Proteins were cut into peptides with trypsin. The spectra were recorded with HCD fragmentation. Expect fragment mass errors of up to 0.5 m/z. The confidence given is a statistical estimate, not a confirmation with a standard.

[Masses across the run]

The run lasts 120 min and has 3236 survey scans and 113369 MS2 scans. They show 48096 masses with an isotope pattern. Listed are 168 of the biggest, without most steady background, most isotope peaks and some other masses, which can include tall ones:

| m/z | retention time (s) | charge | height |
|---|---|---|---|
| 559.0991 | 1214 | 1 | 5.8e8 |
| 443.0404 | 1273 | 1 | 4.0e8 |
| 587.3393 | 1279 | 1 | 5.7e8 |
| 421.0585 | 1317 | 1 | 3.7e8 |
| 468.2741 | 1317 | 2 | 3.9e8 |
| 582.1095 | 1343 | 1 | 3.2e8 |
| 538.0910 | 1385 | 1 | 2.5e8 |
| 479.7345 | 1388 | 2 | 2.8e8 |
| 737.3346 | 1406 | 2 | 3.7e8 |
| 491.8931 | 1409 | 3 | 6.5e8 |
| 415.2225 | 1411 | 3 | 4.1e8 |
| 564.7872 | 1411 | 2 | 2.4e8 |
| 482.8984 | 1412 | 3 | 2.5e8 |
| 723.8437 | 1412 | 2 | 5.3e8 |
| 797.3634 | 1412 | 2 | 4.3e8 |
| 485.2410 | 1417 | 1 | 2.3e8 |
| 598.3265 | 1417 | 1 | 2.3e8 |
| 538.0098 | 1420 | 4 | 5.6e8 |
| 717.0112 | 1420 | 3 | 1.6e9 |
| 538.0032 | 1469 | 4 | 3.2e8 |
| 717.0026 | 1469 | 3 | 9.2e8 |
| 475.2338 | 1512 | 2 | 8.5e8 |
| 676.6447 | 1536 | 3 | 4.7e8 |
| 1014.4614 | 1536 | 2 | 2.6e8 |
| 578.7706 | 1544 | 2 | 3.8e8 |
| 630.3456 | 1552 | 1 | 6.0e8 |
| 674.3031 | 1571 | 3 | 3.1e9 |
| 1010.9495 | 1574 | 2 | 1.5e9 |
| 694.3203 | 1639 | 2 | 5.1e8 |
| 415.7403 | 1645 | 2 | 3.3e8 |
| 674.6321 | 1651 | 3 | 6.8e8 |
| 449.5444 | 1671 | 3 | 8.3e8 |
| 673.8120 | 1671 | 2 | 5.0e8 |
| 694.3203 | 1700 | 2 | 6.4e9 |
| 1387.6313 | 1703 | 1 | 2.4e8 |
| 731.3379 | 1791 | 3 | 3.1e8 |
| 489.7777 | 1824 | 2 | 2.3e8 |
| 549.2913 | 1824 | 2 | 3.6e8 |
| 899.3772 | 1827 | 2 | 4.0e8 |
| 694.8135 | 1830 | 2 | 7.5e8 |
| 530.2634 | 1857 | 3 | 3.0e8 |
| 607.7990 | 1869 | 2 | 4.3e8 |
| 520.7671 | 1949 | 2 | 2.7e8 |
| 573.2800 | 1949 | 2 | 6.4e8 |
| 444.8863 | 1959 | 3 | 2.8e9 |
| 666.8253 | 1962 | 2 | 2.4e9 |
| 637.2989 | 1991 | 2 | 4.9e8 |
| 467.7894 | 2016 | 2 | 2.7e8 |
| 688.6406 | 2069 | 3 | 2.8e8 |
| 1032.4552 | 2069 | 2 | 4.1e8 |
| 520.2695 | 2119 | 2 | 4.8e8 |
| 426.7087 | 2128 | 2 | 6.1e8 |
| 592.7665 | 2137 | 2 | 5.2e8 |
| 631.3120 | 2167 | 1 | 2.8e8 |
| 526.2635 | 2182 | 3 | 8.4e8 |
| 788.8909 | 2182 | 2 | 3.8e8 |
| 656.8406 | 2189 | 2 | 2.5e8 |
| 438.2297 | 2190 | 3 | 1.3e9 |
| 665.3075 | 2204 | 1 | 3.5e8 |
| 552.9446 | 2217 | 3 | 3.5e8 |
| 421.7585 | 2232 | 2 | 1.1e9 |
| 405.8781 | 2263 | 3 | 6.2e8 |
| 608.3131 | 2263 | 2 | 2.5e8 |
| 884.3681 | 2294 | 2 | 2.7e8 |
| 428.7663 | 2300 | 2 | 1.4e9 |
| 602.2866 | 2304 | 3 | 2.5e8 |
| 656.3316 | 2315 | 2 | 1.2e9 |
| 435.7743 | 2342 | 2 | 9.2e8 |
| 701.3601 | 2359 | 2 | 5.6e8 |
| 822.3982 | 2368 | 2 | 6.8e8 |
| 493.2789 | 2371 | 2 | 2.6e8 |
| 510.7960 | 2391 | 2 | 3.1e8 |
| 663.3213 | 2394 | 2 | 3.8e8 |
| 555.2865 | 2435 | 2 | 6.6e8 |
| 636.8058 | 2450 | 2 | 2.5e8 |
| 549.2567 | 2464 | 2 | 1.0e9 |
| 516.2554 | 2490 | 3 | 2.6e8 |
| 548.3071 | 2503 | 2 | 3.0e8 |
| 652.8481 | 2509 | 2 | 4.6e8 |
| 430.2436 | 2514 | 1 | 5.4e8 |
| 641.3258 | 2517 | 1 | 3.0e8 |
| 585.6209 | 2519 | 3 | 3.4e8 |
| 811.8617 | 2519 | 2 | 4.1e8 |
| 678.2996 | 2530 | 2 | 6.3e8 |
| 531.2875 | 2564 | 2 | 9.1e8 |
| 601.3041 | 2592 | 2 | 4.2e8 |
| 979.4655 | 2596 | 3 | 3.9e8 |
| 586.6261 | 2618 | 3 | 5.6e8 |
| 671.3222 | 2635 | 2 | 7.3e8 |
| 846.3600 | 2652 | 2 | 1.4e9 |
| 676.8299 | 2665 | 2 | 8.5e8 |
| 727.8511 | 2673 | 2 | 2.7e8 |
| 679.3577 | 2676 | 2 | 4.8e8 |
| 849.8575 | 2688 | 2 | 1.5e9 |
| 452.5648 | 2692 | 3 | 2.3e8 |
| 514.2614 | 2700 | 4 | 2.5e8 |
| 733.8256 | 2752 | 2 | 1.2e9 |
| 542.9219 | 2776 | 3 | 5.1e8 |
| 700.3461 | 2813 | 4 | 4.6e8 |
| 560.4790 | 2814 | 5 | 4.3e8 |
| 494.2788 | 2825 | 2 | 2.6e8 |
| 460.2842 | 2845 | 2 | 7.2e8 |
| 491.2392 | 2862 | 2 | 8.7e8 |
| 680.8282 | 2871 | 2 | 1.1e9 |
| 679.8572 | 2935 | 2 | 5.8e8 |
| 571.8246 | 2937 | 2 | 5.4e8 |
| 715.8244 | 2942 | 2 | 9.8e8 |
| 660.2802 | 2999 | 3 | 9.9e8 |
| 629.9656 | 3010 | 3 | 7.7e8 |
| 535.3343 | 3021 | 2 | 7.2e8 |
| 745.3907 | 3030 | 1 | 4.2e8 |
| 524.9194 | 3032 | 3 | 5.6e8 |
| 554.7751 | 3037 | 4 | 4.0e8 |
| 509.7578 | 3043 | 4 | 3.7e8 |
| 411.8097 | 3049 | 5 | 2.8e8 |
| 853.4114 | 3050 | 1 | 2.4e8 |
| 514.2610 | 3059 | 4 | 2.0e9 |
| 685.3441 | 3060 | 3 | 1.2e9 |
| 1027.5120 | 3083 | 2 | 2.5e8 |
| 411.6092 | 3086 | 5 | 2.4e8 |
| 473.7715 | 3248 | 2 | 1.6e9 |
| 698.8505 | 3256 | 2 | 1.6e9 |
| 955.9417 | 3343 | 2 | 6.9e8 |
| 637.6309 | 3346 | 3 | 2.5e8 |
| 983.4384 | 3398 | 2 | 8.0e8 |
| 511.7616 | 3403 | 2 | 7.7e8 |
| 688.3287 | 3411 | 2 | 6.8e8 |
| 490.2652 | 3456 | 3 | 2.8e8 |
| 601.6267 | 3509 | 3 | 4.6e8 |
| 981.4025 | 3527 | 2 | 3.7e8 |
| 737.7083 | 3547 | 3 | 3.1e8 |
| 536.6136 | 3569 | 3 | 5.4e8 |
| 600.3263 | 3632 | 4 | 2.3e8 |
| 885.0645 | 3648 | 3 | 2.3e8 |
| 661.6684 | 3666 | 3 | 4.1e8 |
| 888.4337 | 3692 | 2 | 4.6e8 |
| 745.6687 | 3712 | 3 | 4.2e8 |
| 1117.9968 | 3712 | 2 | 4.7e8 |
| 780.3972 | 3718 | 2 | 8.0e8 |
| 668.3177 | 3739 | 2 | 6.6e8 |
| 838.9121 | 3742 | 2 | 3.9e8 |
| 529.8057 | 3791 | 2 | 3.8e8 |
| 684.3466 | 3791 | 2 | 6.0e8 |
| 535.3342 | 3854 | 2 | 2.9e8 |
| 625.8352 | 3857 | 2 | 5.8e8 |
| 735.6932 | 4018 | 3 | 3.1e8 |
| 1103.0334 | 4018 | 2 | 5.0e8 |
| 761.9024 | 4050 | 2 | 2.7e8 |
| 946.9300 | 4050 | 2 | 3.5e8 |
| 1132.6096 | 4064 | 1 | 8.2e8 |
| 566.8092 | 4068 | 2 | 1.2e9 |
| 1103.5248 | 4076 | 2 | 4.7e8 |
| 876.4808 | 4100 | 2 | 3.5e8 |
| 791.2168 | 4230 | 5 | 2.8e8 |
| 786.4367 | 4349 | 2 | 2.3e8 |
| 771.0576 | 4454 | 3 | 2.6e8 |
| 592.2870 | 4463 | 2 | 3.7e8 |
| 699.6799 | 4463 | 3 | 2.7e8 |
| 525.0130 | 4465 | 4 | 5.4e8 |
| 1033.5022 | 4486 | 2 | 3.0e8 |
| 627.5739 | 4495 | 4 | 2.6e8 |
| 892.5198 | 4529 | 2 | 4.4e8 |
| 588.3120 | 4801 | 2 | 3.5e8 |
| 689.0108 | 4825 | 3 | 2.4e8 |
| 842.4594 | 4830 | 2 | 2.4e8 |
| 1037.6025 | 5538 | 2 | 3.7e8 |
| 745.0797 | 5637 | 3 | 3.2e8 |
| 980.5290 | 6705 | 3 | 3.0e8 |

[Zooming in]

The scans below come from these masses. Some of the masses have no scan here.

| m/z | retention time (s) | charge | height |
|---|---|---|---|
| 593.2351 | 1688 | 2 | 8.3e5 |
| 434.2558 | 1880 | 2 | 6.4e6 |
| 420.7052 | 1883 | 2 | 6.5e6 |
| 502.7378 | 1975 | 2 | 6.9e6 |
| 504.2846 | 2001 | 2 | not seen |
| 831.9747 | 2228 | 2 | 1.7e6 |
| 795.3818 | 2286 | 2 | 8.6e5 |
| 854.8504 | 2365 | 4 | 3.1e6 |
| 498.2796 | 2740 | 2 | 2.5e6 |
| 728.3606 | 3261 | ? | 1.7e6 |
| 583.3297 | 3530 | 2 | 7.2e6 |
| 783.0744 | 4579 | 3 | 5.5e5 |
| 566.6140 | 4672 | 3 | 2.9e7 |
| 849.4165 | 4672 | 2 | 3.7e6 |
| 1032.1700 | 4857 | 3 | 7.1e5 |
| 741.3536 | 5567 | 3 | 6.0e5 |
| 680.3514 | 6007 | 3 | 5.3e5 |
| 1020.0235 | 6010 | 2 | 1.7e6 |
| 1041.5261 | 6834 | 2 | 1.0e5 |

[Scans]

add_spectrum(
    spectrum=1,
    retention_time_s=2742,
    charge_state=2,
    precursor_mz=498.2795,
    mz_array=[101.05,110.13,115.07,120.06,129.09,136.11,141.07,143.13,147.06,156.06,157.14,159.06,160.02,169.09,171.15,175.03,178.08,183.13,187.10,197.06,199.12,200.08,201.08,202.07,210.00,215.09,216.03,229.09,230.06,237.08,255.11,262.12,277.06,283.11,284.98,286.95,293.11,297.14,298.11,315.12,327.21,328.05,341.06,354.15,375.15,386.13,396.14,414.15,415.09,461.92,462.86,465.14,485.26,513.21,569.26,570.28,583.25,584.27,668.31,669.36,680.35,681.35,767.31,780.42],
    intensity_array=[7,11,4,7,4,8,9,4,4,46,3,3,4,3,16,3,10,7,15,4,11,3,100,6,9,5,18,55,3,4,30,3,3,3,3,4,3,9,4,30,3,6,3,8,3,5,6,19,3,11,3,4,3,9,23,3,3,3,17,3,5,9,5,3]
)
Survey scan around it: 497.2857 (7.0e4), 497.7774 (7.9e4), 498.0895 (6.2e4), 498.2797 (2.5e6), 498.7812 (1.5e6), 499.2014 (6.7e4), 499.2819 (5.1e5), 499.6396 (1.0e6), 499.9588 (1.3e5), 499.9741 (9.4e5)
Likeliest peptide: DLVVSQVVH
Estimated probability: 99%
Other candidates: nothing close
Peak identities: 156.06 is y1 | 255.11 is y2 | 354.15 is y3 | 569.26 is y5 | 668.31 is y6 | 767.31 is y7 | 229.09 is b2 | 237.08 is y2-H2O | 201.08 is a2 | 110.13 is H immonium | 570.28 is y5 isotope | 669.36 is y6 isotope

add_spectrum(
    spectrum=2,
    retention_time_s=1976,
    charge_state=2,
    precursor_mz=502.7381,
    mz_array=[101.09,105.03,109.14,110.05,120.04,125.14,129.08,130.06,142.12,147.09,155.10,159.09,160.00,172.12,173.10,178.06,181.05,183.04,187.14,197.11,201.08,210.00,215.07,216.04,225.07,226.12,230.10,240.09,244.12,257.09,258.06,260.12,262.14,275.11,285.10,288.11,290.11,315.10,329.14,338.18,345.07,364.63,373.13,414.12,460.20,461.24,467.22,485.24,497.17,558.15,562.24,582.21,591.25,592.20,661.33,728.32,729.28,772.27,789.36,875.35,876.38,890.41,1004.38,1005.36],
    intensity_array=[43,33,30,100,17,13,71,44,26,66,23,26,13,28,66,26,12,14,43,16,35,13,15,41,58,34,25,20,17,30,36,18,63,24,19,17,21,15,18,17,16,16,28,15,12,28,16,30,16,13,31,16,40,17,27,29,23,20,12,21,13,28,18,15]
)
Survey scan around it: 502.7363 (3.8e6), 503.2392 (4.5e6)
Likeliest peptide: EFHSLEDK
Estimated probability: 98%
Other candidates: nothing close
Peak identities: 147.09 is y1 | 262.14 is y2 | 591.25 is y5 | 728.32 is y6 | 364.63 is y6++ | 875.35 is y7 | 414.12 is b3 | 129.08 is y1-H2O | 373.13 is y3-H2O | 110.05 is H immonium | 120.04 is F immonium | 592.20 is y5 isotope | 876.38 is y7 isotope

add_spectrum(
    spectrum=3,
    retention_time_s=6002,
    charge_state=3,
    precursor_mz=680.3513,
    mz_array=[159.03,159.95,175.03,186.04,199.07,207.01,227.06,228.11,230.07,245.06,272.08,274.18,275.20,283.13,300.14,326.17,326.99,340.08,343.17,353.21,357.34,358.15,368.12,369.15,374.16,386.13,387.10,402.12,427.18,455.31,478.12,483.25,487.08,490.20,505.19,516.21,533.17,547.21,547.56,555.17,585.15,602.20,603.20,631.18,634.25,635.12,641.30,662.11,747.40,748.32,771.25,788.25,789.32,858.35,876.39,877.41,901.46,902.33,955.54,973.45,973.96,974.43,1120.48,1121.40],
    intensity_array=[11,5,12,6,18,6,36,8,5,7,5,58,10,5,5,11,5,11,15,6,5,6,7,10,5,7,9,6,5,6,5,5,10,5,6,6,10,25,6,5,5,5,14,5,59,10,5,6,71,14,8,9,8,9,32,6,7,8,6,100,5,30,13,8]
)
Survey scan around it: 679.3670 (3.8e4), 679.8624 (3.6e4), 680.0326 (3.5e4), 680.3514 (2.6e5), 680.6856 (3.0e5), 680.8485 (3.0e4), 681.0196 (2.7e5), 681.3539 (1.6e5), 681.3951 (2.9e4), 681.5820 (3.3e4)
Likeliest peptide: FSANLSWLFPELSGFPAR
Estimated probability: 99%
Other candidates: nothing close
Peak identities: 175.03 is y1 | 343.17 is y3 | 490.20 is y4 | 547.21 is y5 | 274.18 is y5++ | 634.25 is y6 | 747.40 is y7 | 374.16 is y7++ | 876.39 is y8 | 973.45 is y9 | 487.08 is y9++ | 1120.48 is y10 | 533.17 is b5 | 326.17 is y3-NH3 | 402.12 is b4-H2O | 516.21 is b5-NH3 | 602.20 is b6-H2O | 603.20 is b6-NH3 | 788.25 is b7-H2O | 901.46 is b8-H2O | 902.33 is b8-NH3 | 207.01 is a2 | 505.19 is a5 | 858.35 is y8-H2O or y15-H2O++ | 159.03 is W immonium | 635.12 is y6 isotope | 748.32 is y7 isotope | 877.41 is y8 isotope | 1121.40 is y10 isotope

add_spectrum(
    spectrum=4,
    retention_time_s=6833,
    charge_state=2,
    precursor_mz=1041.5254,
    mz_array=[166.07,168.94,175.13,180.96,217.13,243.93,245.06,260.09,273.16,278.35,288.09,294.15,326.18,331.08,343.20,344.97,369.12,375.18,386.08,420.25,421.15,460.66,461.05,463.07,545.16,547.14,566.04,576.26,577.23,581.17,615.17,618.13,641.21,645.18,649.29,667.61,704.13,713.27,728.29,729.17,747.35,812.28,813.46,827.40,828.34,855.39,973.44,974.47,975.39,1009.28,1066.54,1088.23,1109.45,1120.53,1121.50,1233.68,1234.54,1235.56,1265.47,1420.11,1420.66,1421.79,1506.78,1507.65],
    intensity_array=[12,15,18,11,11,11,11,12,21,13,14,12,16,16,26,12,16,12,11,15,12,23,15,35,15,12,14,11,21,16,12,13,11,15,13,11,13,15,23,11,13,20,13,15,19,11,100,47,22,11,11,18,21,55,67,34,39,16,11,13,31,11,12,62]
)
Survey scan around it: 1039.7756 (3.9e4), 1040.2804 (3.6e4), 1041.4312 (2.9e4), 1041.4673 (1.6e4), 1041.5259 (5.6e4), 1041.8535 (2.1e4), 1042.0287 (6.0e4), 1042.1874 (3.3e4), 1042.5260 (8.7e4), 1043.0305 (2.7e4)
Compared with scan 3, this peptide measures about 43.00 Da heavier. Shared peaks include that scan's y1, y3, y5, y7, y9 and y10. Moved by the same mass: scan 3's b5 to 576.26.
Likeliest peptide: [Carbamyl]-FSANLSWLFPELSGFPAR
Estimated probability: 80%
Other candidates: nothing close
Peak identities: 175.13 is y1 | 343.20 is y3 | 547.14 is y5 | 747.35 is y7 | 973.44 is y9 | 1120.53 is y10 | 1233.68 is y11 | 1506.78 is y13 | 463.07 is b4 | 576.26 is b5 | 1109.45 is b9 | 326.18 is y3-NH3 | 260.09 is b2-H2O | 331.08 is b3-H2O | 645.18 is b6-H2O | 1420.66 is a12 | 974.47 is y9 isotope

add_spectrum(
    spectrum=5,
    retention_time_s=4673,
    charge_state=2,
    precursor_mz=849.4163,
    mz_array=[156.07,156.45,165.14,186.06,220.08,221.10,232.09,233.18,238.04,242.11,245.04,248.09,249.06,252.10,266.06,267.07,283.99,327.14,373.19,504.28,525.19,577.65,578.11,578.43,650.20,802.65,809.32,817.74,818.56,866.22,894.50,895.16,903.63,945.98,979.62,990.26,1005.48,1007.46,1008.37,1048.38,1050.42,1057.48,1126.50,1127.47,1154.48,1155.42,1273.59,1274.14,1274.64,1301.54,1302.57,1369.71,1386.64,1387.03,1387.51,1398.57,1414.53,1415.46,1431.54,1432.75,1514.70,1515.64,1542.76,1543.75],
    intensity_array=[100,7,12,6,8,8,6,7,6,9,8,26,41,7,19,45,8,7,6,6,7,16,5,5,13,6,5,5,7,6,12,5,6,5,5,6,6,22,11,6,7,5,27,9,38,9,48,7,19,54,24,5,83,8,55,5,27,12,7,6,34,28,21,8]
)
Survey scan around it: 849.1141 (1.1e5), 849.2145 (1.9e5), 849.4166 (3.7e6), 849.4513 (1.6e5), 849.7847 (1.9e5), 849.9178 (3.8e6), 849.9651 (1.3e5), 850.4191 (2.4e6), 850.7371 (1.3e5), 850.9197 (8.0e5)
Likeliest peptide: FC[Carbamidomethyl]ADRPFLFFIQH
Estimated probability: 99%
Other candidates: nothing close
Peak identities: 156.07 is y1 | 283.99 is y2 | 1048.38 is y8 | 650.20 is b5 | 894.50 is b7 | 1007.46 is b8 | 504.28 is b8++ | 1154.48 is b9 | 577.65 is b9++ | 1301.54 is b10 | 1414.53 is b11 | 1542.76 is b12 | 266.06 is y2-H2O | 267.07 is y2-NH3 | 1126.50 is a9 | 1273.59 is a10 | 1386.64 is a11 | 1514.70 is a12 | 1008.37 is b8 isotope | 1155.42 is b9 isotope | 1302.57 is b10 isotope | 1415.46 is b11 isotope | 1543.75 is b12 isotope

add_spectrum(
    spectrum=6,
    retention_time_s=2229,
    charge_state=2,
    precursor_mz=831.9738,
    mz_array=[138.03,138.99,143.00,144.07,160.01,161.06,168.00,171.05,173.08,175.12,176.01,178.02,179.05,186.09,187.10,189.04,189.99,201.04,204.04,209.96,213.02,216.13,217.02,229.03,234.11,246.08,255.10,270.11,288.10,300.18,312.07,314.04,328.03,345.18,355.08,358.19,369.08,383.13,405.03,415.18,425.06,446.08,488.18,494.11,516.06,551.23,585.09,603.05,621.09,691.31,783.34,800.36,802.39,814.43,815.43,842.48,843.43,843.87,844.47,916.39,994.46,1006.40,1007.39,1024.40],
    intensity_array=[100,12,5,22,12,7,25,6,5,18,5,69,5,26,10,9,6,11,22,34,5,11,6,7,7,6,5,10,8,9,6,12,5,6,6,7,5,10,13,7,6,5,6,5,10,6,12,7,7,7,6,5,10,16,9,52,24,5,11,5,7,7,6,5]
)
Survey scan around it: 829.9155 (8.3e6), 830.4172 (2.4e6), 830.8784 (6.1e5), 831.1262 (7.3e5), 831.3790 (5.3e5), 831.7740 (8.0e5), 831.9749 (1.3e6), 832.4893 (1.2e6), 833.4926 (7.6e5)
Likeliest peptide: [Carbamyl]-LSNGLARLSSPVLHR
Estimated probability: 35%
Other candidates: nothing close
Peak identities: 175.12 is y1 | 312.07 is y2 | 358.19 is b3 | 415.18 is b4 | 691.31 is y6-NH3 | 216.13 is a2

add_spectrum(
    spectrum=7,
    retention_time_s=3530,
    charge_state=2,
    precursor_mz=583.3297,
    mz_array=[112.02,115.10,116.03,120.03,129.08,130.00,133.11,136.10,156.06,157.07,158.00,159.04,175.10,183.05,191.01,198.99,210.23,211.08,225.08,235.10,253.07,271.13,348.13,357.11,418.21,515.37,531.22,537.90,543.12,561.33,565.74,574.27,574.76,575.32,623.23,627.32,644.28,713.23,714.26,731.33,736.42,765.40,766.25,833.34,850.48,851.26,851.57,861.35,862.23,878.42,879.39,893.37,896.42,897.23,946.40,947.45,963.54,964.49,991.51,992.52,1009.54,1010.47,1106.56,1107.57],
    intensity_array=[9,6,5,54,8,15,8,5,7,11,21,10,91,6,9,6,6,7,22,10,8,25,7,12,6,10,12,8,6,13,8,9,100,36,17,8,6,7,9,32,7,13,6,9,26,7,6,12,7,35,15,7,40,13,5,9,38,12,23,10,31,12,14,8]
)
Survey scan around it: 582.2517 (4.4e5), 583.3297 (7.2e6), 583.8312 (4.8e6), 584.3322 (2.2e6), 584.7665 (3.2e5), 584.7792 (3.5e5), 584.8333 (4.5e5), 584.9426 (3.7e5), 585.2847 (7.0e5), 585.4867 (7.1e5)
Likeliest peptide: RLC[Carbamidomethyl]ITSFLR
Estimated probability: 99%
Other candidates: nothing close
Peak identities: 175.10 is y1 | 623.23 is y5 | 736.42 is y6 | 896.42 is y7 | 1009.54 is y8 | 644.28 is b5 | 731.33 is b6 | 878.42 is b7 | 991.51 is b8 | 157.07 is y1-H2O | 158.00 is y1-NH3 | 271.13 is y2-NH3 | 418.21 is y3-NH3 | 253.07 is b2-NH3 | 627.32 is b5-NH3 | 713.23 is b6-H2O | 714.26 is b6-NH3 | 861.35 is b7-NH3 | 129.08 is a1 | 963.54 is a8 | 574.76 is prec-H2O++ | 575.32 is prec-NH3++ | 120.03 is F immonium | 862.23 is b7-NH3 isotope | 897.23 is y7 isotope | 1010.47 is y8 isotope

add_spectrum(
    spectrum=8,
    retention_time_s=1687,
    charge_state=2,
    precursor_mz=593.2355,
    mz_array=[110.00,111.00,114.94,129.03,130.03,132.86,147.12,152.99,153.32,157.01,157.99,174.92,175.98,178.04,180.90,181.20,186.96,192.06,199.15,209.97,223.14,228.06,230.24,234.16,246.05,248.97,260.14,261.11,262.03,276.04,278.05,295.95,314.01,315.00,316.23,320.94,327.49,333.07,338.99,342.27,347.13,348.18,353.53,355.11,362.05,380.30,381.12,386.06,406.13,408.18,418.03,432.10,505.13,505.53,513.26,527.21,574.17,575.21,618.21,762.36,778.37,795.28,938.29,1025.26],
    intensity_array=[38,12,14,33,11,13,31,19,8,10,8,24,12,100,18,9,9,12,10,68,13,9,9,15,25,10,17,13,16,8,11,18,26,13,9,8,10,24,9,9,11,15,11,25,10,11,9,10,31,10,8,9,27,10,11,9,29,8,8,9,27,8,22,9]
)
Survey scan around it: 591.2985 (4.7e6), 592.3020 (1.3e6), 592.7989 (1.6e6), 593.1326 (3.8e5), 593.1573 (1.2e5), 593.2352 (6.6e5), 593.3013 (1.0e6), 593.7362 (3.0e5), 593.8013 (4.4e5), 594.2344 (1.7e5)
Likeliest peptide: C[Carbamidomethyl]SC[Carbamidomethyl]C[Carbamidomethyl]LVC[Carbamidomethyl]AR
Estimated probability: 99%
Other candidates: nothing close
Peak identities: 174.92 is y1 | 246.05 is y2 | 406.13 is y3 | 505.13 is y4 | 618.21 is y5 | 778.37 is y6 | 938.29 is y7 | 1025.26 is y8 | 513.26 is y8++ | 157.01 is y1-H2O | 228.06 is y2-H2O | 132.86 is a1

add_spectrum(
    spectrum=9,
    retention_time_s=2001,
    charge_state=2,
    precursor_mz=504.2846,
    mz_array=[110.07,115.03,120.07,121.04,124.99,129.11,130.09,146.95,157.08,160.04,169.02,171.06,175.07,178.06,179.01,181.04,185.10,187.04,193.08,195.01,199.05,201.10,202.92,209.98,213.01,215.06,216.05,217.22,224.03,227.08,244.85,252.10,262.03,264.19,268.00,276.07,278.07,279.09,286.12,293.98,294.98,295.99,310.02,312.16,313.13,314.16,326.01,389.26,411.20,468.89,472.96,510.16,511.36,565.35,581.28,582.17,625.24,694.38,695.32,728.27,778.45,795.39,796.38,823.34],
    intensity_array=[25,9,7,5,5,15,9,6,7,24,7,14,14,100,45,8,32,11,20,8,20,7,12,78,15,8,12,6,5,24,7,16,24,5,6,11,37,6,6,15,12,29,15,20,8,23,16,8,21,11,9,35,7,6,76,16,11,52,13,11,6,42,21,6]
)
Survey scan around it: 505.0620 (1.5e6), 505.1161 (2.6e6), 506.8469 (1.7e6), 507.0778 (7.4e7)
Likeliest peptide: DPTLAVVHR
Estimated probability: 99%
Other candidates: nothing close
Peak identities: 175.07 is y1 | 312.16 is y2 | 411.20 is y3 | 510.16 is y4 | 581.28 is y5 | 694.38 is y6 | 795.39 is y7 | 213.01 is b2 | 314.16 is b3 | 157.08 is y1-H2O | 778.45 is y7-NH3 | 389.26 is y7-H2O++ | 195.01 is b2-H2O | 295.99 is b3-H2O | 185.10 is a2 | 286.12 is a3 | 110.07 is H immonium | 511.36 is y4 isotope | 582.17 is y5 isotope | 695.32 is y6 isotope | 796.38 is y7 isotope

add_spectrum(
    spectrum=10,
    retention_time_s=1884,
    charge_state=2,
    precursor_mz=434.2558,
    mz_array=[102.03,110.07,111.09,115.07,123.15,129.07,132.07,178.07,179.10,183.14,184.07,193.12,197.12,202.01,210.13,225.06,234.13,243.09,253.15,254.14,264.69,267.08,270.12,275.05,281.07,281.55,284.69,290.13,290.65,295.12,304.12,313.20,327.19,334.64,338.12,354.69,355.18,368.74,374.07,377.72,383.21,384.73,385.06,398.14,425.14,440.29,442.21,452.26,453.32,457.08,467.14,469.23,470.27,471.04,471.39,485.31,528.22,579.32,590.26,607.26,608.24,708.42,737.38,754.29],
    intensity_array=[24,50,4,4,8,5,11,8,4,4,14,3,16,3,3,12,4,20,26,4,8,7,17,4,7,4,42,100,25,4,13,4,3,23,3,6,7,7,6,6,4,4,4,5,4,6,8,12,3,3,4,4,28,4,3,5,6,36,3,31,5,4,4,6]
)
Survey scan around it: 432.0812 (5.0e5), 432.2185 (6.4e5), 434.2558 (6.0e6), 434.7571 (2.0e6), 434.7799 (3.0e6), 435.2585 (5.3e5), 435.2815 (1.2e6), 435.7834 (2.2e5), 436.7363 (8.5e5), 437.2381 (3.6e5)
Likeliest peptide: IRISHEL
Estimated probability: 98%
Other candidates: nothing close
Peak identities: 132.07 is y1 | 398.14 is y3 | 485.31 is y4 | 754.29 is y6 | 270.12 is b2 | 383.21 is b3 | 470.27 is b4 | 607.26 is b5 | 304.12 is b5++ | 467.14 is y4-H2O | 290.65 is y5-H2O++ | 737.38 is y6-NH3 | 253.15 is b2-NH3 | 452.26 is b4-H2O | 590.26 is b5-NH3 | 355.18 is a3 | 243.09 is y2-H2O or y4++ | 110.07 is H immonium | 608.24 is b5 isotope

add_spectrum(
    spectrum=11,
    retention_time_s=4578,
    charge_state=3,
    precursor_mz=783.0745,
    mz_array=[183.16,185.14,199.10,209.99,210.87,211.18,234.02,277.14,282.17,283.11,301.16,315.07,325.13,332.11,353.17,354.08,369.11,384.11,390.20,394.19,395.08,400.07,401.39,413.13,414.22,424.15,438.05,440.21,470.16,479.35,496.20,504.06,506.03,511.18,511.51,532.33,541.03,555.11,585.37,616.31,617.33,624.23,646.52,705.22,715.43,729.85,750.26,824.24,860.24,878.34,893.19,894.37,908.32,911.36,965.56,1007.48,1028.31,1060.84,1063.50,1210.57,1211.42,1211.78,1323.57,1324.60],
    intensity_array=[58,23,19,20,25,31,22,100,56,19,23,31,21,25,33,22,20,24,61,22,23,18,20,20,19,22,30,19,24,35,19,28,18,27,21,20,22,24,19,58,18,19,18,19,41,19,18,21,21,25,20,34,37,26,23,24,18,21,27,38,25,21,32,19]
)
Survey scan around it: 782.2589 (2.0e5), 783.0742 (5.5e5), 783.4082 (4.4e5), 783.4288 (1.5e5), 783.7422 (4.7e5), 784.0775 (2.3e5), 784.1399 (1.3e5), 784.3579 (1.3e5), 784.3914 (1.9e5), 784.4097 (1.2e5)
Likeliest peptide: PLAAASPDSTLLFNAYVHFQGK
Estimated probability: 99%
Other candidates: nothing close
Peak identities: 332.11 is y3 | 479.35 is y4 | 616.31 is y5 | 715.43 is y6 | 878.34 is y7 | 1063.50 is y9 | 532.33 is y9++ | 1210.57 is y10 | 1323.57 is y11 | 211.18 is b2 | 282.17 is b3 | 353.17 is b4 | 424.15 is b5 | 511.18 is b6 | 911.36 is b10 | 183.16 is a2 | 617.33 is y5 isotope | 1211.42 is y10 isotope | 1324.60 is y11 isotope

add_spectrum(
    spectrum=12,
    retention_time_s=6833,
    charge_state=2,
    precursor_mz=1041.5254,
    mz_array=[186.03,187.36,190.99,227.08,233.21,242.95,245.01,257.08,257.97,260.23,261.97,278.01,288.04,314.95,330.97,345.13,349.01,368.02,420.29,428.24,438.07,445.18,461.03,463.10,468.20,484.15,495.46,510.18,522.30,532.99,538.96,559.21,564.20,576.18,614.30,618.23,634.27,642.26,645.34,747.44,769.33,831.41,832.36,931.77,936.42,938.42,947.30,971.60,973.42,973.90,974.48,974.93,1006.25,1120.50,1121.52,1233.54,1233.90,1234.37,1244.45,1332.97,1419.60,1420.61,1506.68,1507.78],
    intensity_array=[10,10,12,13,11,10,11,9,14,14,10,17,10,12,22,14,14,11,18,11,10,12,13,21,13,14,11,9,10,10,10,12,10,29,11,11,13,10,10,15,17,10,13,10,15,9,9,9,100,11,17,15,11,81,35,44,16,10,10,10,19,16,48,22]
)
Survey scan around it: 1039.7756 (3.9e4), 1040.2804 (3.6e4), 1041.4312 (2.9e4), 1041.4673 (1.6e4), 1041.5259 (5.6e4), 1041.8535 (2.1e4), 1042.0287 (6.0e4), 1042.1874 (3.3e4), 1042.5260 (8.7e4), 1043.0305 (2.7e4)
Against scan 3, the neutral mass is about 43.00 Da heavier. Recurring here: that scan's y6, y7, y9 and y10. Shifted by that mass: scan 3's b5 to 576.18.
Likeliest peptide: [Carbamyl]-FSANLSWLFPELSGFPAR
Estimated probability: 85%
Other candidates: nothing close
Peak identities: 634.27 is y6 | 747.44 is y7 | 973.42 is y9 | 1120.50 is y10 | 1233.54 is y11 | 1419.60 is y12 | 1506.68 is y13 | 190.99 is b1 | 278.01 is b2 | 349.01 is b3 | 463.10 is b4 | 576.18 is b5 | 330.97 is b3-H2O | 445.18 is b4-H2O | 559.21 is b5-NH3 | 832.36 is b7-NH3 | 1121.52 is y10 isotope | 1420.61 is y12 isotope | 1507.78 is y13 isotope

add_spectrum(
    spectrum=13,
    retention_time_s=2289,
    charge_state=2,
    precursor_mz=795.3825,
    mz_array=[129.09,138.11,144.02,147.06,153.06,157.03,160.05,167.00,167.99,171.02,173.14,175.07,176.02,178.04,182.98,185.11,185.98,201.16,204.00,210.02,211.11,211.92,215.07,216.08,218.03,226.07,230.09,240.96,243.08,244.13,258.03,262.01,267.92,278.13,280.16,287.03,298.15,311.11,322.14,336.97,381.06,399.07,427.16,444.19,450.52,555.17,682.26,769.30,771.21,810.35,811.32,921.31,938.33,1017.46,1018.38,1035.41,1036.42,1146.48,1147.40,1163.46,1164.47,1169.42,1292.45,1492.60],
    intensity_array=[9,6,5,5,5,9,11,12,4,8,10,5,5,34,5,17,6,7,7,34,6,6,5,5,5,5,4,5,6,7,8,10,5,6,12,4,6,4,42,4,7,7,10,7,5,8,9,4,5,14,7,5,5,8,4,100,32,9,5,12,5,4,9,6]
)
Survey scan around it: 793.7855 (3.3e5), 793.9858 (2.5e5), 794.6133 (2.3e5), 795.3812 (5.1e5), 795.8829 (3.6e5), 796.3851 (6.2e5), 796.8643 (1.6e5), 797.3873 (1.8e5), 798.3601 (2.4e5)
Likeliest peptide: PSLEQPQGAGTSDFR
Estimated probability: 99%
Other candidates: nothing close
Peak identities: 175.07 is y1 | 322.14 is y2 | 682.26 is y6 | 810.35 is y8 | 938.33 is y9 | 1035.41 is y10 | 1163.46 is y11 | 1292.45 is y12 | 1492.60 is y14 | 185.11 is b2 | 298.15 is b3 | 427.16 is b4 | 555.17 is b5 | 921.31 is y9-NH3 | 1017.46 is y10-H2O | 1146.48 is y11-NH3 | 167.00 is b2-H2O | 280.16 is b3-H2O | 157.03 is a2 or y1-H2O | 811.32 is y8 isotope | 1036.42 is y10 isotope | 1147.40 is y11-NH3 isotope | 1164.47 is y11 isotope

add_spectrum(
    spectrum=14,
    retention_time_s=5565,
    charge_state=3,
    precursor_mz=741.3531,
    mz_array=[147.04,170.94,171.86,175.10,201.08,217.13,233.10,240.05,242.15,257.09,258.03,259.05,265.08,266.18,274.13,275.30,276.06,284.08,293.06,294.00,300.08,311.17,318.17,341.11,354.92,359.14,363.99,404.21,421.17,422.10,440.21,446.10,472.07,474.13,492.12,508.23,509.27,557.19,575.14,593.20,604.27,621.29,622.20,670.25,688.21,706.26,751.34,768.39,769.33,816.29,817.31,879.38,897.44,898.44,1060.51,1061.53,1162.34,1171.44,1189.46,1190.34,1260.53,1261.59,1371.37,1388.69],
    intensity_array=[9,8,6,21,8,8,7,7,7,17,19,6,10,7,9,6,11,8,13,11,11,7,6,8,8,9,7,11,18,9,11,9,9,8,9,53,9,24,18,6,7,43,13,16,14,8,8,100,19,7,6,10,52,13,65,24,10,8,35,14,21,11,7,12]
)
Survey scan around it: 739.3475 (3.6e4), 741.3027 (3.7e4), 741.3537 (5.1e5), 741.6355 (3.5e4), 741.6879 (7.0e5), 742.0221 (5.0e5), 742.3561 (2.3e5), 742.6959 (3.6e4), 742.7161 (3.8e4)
Likeliest peptide: unassigned

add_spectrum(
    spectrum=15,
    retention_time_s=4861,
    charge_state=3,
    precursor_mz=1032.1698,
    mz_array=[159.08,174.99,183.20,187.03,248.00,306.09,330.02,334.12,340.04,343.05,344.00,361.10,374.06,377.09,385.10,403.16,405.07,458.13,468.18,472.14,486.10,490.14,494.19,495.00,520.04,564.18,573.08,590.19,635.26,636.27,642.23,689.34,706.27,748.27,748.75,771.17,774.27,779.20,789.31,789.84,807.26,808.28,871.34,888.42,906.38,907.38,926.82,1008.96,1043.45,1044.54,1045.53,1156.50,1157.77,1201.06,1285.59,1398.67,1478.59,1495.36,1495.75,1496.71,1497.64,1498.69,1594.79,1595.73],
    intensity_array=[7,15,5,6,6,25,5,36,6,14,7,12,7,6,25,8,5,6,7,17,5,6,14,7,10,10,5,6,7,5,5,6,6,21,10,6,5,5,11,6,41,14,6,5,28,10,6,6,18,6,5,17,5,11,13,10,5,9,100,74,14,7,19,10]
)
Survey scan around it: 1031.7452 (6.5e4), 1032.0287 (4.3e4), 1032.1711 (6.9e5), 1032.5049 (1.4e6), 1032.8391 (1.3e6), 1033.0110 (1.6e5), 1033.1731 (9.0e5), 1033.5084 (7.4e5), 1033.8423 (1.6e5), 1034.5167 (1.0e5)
Likeliest peptide: FWC[Carbamidomethyl]SLPTADTSSFVPLELHVTAASSGASR
Estimated probability: 99%
Other candidates: nothing close
Peak identities: 174.99 is y1 | 564.18 is y6 | 635.26 is y7 | 706.27 is y8 | 807.26 is y9 | 906.38 is y10 | 1043.45 is y11 | 1156.50 is y12 | 1285.59 is y13 | 1398.67 is y14 | 1495.75 is y15 | 748.27 is y15++ | 1594.79 is y16 | 871.34 is y17++ | 1008.96 is y20++ | 1201.06 is y24++ | 334.12 is b2 | 494.19 is b3 | 689.34 is y8-NH3 | 888.42 is y10-H2O | 306.09 is a2 | 159.08 is W immonium | 808.28 is y9 isotope | 907.38 is y10 isotope | 1044.54 is y11 isotope | 1496.71 is y15 isotope | 1595.73 is y16 isotope

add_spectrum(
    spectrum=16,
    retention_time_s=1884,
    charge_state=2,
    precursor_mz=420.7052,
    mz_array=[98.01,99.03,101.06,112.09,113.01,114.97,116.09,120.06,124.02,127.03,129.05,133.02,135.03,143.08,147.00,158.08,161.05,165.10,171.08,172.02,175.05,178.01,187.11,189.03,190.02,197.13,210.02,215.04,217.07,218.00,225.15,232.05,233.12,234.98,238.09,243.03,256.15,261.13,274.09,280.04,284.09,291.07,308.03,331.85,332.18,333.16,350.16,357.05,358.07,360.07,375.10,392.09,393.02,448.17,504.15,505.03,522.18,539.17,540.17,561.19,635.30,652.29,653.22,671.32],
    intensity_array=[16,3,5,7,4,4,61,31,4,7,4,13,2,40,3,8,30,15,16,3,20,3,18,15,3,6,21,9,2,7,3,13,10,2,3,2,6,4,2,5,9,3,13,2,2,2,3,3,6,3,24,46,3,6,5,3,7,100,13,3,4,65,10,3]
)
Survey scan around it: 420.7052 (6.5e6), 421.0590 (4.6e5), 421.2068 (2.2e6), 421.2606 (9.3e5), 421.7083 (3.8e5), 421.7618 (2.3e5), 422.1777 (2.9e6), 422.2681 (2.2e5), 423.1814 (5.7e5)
Likeliest peptide: STLFC[Carbamidomethyl]GR
Estimated probability: 99%
Other candidates: nothing close
Peak identities: 175.05 is y1 | 232.05 is y2 | 392.09 is y3 | 539.17 is y4 | 652.29 is y5 | 189.03 is b2 | 158.08 is y1-NH3 | 215.04 is y2-NH3 | 375.10 is y3-NH3 | 522.18 is y4-NH3 | 171.08 is b2-H2O | 284.09 is b3-H2O | 161.05 is a2 | 274.09 is a3 | 120.06 is F immonium | 393.02 is y3 isotope | 540.17 is y4 isotope | 653.22 is y5 isotope

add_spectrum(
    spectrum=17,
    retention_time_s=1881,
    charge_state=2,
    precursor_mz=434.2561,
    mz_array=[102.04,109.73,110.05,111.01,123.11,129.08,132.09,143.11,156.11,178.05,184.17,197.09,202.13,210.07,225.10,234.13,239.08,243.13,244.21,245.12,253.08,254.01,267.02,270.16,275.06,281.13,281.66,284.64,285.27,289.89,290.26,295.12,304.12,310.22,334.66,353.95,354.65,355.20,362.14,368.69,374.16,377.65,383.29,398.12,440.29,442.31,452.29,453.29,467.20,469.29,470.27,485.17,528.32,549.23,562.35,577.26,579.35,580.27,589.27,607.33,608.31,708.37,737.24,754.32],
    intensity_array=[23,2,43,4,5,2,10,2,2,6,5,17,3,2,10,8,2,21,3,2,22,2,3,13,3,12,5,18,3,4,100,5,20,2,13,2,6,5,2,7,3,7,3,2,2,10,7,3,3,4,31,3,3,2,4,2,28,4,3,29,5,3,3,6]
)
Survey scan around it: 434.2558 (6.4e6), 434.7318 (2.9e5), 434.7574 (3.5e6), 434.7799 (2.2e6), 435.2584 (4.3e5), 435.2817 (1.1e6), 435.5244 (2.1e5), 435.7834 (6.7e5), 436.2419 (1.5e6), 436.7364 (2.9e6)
Same precursor as scan 10 and at about the same time. The peaks in common include scan 10's b3, b4, b5, b5++, y1, y3, y4 and y6.
Likeliest peptide: IRISHEL
Estimated probability: 98%
Other candidates: nothing close
Peak identities: 132.09 is y1 | 398.12 is y3 | 485.17 is y4 | 754.32 is y6 | 270.16 is b2 | 383.29 is b3 | 470.27 is b4 | 607.33 is b5 | 304.12 is b5++ | 467.20 is y4-H2O | 253.08 is b2-NH3 | 452.29 is b4-H2O | 589.27 is b5-H2O | 355.20 is a3 | 442.31 is a4 | 579.35 is a5 | 708.37 is a6 | 243.13 is y2-H2O or y4++ | 110.05 is H immonium | 608.31 is b5 isotope

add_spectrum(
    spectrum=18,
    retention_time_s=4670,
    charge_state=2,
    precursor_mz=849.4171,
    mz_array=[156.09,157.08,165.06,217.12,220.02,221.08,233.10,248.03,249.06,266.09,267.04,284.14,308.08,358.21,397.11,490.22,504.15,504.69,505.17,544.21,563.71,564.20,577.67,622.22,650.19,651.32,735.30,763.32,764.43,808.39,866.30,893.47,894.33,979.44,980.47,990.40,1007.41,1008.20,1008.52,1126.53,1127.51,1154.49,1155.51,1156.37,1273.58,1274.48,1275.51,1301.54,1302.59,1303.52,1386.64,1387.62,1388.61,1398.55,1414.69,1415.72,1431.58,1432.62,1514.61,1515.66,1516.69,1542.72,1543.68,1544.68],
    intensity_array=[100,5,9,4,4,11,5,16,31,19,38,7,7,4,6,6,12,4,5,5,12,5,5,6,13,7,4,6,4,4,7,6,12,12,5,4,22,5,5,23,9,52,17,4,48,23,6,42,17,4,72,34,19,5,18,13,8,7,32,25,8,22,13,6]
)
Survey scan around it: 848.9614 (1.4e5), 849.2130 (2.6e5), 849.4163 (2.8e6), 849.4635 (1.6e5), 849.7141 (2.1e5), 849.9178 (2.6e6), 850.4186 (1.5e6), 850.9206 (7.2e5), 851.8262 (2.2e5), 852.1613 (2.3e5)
The same precursor as scan 5 and at about the same time. Recurring here: that scan's b8, b8++, b9, b10, b11, b12, y1 and y2.
Likeliest peptide: FC[Carbamidomethyl]ADRPFLFFIQH
Estimated probability: 99%
Other candidates: nothing close
Peak identities: 156.09 is y1 | 284.14 is y2 | 397.11 is y3 | 544.21 is y4 | 308.08 is b2 | 650.19 is b5 | 894.33 is b7 | 1007.41 is b8 | 504.15 is b8++ | 1154.49 is b9 | 1301.54 is b10 | 1414.69 is b11 | 1542.72 is b12 | 266.09 is y2-H2O | 267.04 is y2-NH3 | 990.40 is b8-NH3 | 622.22 is a5 | 866.30 is a7 | 979.44 is a8 | 1126.53 is a9 | 1273.58 is a10 | 1386.64 is a11 | 651.32 is b5 isotope | 1155.51 is b9 isotope | 1415.72 is b11 isotope | 1543.68 is b12 isotope

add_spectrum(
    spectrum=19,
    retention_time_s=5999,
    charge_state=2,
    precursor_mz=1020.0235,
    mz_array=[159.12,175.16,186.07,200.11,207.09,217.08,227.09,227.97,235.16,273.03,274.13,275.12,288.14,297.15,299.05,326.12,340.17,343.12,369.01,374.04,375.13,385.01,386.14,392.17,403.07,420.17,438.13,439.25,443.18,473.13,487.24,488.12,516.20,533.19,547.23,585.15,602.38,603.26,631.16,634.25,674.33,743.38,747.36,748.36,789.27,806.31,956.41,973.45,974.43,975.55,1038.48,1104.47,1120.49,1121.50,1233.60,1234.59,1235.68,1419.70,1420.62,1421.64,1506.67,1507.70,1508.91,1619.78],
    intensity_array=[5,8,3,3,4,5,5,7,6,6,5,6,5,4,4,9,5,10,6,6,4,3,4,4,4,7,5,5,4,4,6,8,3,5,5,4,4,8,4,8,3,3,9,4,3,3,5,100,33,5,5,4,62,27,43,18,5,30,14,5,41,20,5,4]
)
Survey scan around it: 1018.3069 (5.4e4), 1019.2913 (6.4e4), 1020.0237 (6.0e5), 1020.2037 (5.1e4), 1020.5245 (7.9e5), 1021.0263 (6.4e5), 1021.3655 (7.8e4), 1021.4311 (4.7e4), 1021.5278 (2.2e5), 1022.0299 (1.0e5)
Same neutral mass as scan 3, at another charge and at about the same time. Recurring here: that scan's y1, y3, y5, y6, y7, y9, y9++ and y10.
Likeliest peptide: FSANLSWLFPELSGFPAR
Estimated probability: 99%
Other candidates: nothing close
Peak identities: 175.16 is y1 | 343.12 is y3 | 547.23 is y5 | 634.25 is y6 | 747.36 is y7 | 973.45 is y9 | 487.24 is y9++ | 1120.49 is y10 | 1233.60 is y11 | 1419.70 is y12 | 1506.67 is y13 | 1619.78 is y14 | 235.16 is b2 | 420.17 is b4 | 533.19 is b5 | 806.31 is b7 | 326.12 is y3-NH3 | 473.13 is y4-NH3 | 956.41 is y9-NH3 | 217.08 is b2-H2O | 288.14 is b3-H2O | 403.07 is b4-NH3 | 516.20 is b5-NH3 | 602.38 is b6-H2O | 603.26 is b6-NH3 | 789.27 is b7-NH3 | 207.09 is a2 | 392.17 is a4 | 1038.48 is a9 | 159.12 is W immonium | 748.36 is y7 isotope | 974.43 is y9 isotope | 1121.50 is y10 isotope | 1234.59 is y11 isotope | 1420.62 is y12 isotope | 1507.70 is y13 isotope

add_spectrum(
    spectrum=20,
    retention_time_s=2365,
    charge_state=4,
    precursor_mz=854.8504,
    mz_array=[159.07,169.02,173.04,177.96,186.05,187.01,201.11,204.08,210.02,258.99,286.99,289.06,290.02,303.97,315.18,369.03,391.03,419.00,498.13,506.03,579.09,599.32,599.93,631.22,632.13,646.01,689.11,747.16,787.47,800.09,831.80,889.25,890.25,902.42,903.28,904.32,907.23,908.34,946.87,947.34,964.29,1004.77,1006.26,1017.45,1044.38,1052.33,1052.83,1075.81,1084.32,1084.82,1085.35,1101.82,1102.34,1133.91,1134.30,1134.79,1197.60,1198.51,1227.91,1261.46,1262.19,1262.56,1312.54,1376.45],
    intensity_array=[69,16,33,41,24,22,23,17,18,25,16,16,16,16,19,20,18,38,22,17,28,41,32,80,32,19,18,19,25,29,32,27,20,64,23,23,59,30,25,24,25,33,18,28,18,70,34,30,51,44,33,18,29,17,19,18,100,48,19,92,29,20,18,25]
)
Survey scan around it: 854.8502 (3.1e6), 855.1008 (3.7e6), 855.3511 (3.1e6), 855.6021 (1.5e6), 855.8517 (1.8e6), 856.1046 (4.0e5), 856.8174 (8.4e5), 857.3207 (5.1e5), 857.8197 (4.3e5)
Likeliest peptide: VTGQC[Carbamidomethyl]C[Carbamidomethyl]EEWVC[Carbamidomethyl]DDDSAKDPM[Oxidation]DDREGLQGK
Estimated probability: 99%
Other candidates: nothing close
Peak identities: 204.08 is y2 | 631.22 is y6 | 787.47 is y7 | 902.42 is y8 | 1017.45 is y9 | 1261.46 is y11 | 1376.45 is y12 | 831.80 is y15++ | 889.25 is y16++ | 946.87 is y17++ | 1004.77 is y18++ | 1084.32 is y19++ | 1134.30 is y20++ | 201.11 is b2 | 964.29 is b8 | 186.05 is y2-H2O | 369.03 is b4-NH3 | 173.04 is a2 | 689.11 is b6-NH3 or y12++ | 159.07 is W immonium | 632.13 is y6 isotope | 903.28 is y8 isotope

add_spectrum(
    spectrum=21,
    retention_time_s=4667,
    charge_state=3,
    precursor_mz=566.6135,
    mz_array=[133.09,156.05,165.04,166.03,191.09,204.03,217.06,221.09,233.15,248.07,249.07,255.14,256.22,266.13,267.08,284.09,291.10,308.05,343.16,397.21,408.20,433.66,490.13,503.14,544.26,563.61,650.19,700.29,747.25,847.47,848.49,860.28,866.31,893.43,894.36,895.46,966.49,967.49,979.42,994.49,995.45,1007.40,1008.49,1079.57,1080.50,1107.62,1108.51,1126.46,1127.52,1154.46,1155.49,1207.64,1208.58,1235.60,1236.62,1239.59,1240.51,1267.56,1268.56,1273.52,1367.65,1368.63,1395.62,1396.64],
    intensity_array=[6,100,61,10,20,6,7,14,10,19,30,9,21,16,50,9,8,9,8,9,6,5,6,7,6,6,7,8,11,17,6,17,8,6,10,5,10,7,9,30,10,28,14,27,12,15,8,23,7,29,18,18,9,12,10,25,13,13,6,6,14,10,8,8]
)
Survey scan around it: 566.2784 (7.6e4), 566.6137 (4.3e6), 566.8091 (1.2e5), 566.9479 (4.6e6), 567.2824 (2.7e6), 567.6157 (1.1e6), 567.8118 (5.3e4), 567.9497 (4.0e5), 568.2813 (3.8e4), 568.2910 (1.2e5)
The same neutral mass as scan 5, at another charge and at about the same time. Recurring here: that scan's b5, b7, b8, b9, y1 and y2.
Likeliest peptide: FC[Carbamidomethyl]ADRPFLFFIQH
Estimated probability: 99%
Other candidates: nothing close
Peak identities: 156.05 is y1 | 284.09 is y2 | 397.21 is y3 | 544.26 is y4 | 308.05 is b2 | 650.19 is b5 | 747.25 is b6 | 894.36 is b7 | 1007.40 is b8 | 1154.46 is b9 | 266.13 is y2-H2O | 267.08 is y2-NH3 | 1396.64 is b11-H2O | 895.46 is b7 isotope | 1008.49 is b8 isotope | 1155.49 is b9 isotope

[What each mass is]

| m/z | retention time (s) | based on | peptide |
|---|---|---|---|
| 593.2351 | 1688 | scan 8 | C[Carbamidomethyl]SC[Carbamidomethyl]C[Carbamidomethyl]LVC[Carbamidomethyl]AR |
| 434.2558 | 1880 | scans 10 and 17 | IRISHEL |
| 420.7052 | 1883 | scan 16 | STLFC[Carbamidomethyl]GR |
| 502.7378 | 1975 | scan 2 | EFHSLEDK |
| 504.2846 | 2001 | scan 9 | DPTLAVVHR |
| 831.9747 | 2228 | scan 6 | [Carbamyl]-LSNGLARLSSPVLHR (only a guess) |
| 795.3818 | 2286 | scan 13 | PSLEQPQGAGTSDFR |
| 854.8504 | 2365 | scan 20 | VTGQC[Carbamidomethyl]C[Carbamidomethyl]EEWVC[Carbamidomethyl]DDDSAKDPM[Oxidation]DDREGLQGK |
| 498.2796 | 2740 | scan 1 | DLVVSQVVH |
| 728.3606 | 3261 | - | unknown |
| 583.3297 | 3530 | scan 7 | RLC[Carbamidomethyl]ITSFLR |
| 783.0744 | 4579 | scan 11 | PLAAASPDSTLLFNAYVHFQGK |
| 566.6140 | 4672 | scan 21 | FC[Carbamidomethyl]ADRPFLFFIQH |
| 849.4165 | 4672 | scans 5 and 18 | FC[Carbamidomethyl]ADRPFLFFIQH |
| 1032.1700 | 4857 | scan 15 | FWC[Carbamidomethyl]SLPTADTSSFVPLELHVTAASSGASR |
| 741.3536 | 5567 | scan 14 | unknown |
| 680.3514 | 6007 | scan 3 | FSANLSWLFPELSGFPAR |
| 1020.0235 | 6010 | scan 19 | FSANLSWLFPELSGFPAR |
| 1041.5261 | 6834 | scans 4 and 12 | [Carbamyl]-FSANLSWLFPELSGFPAR |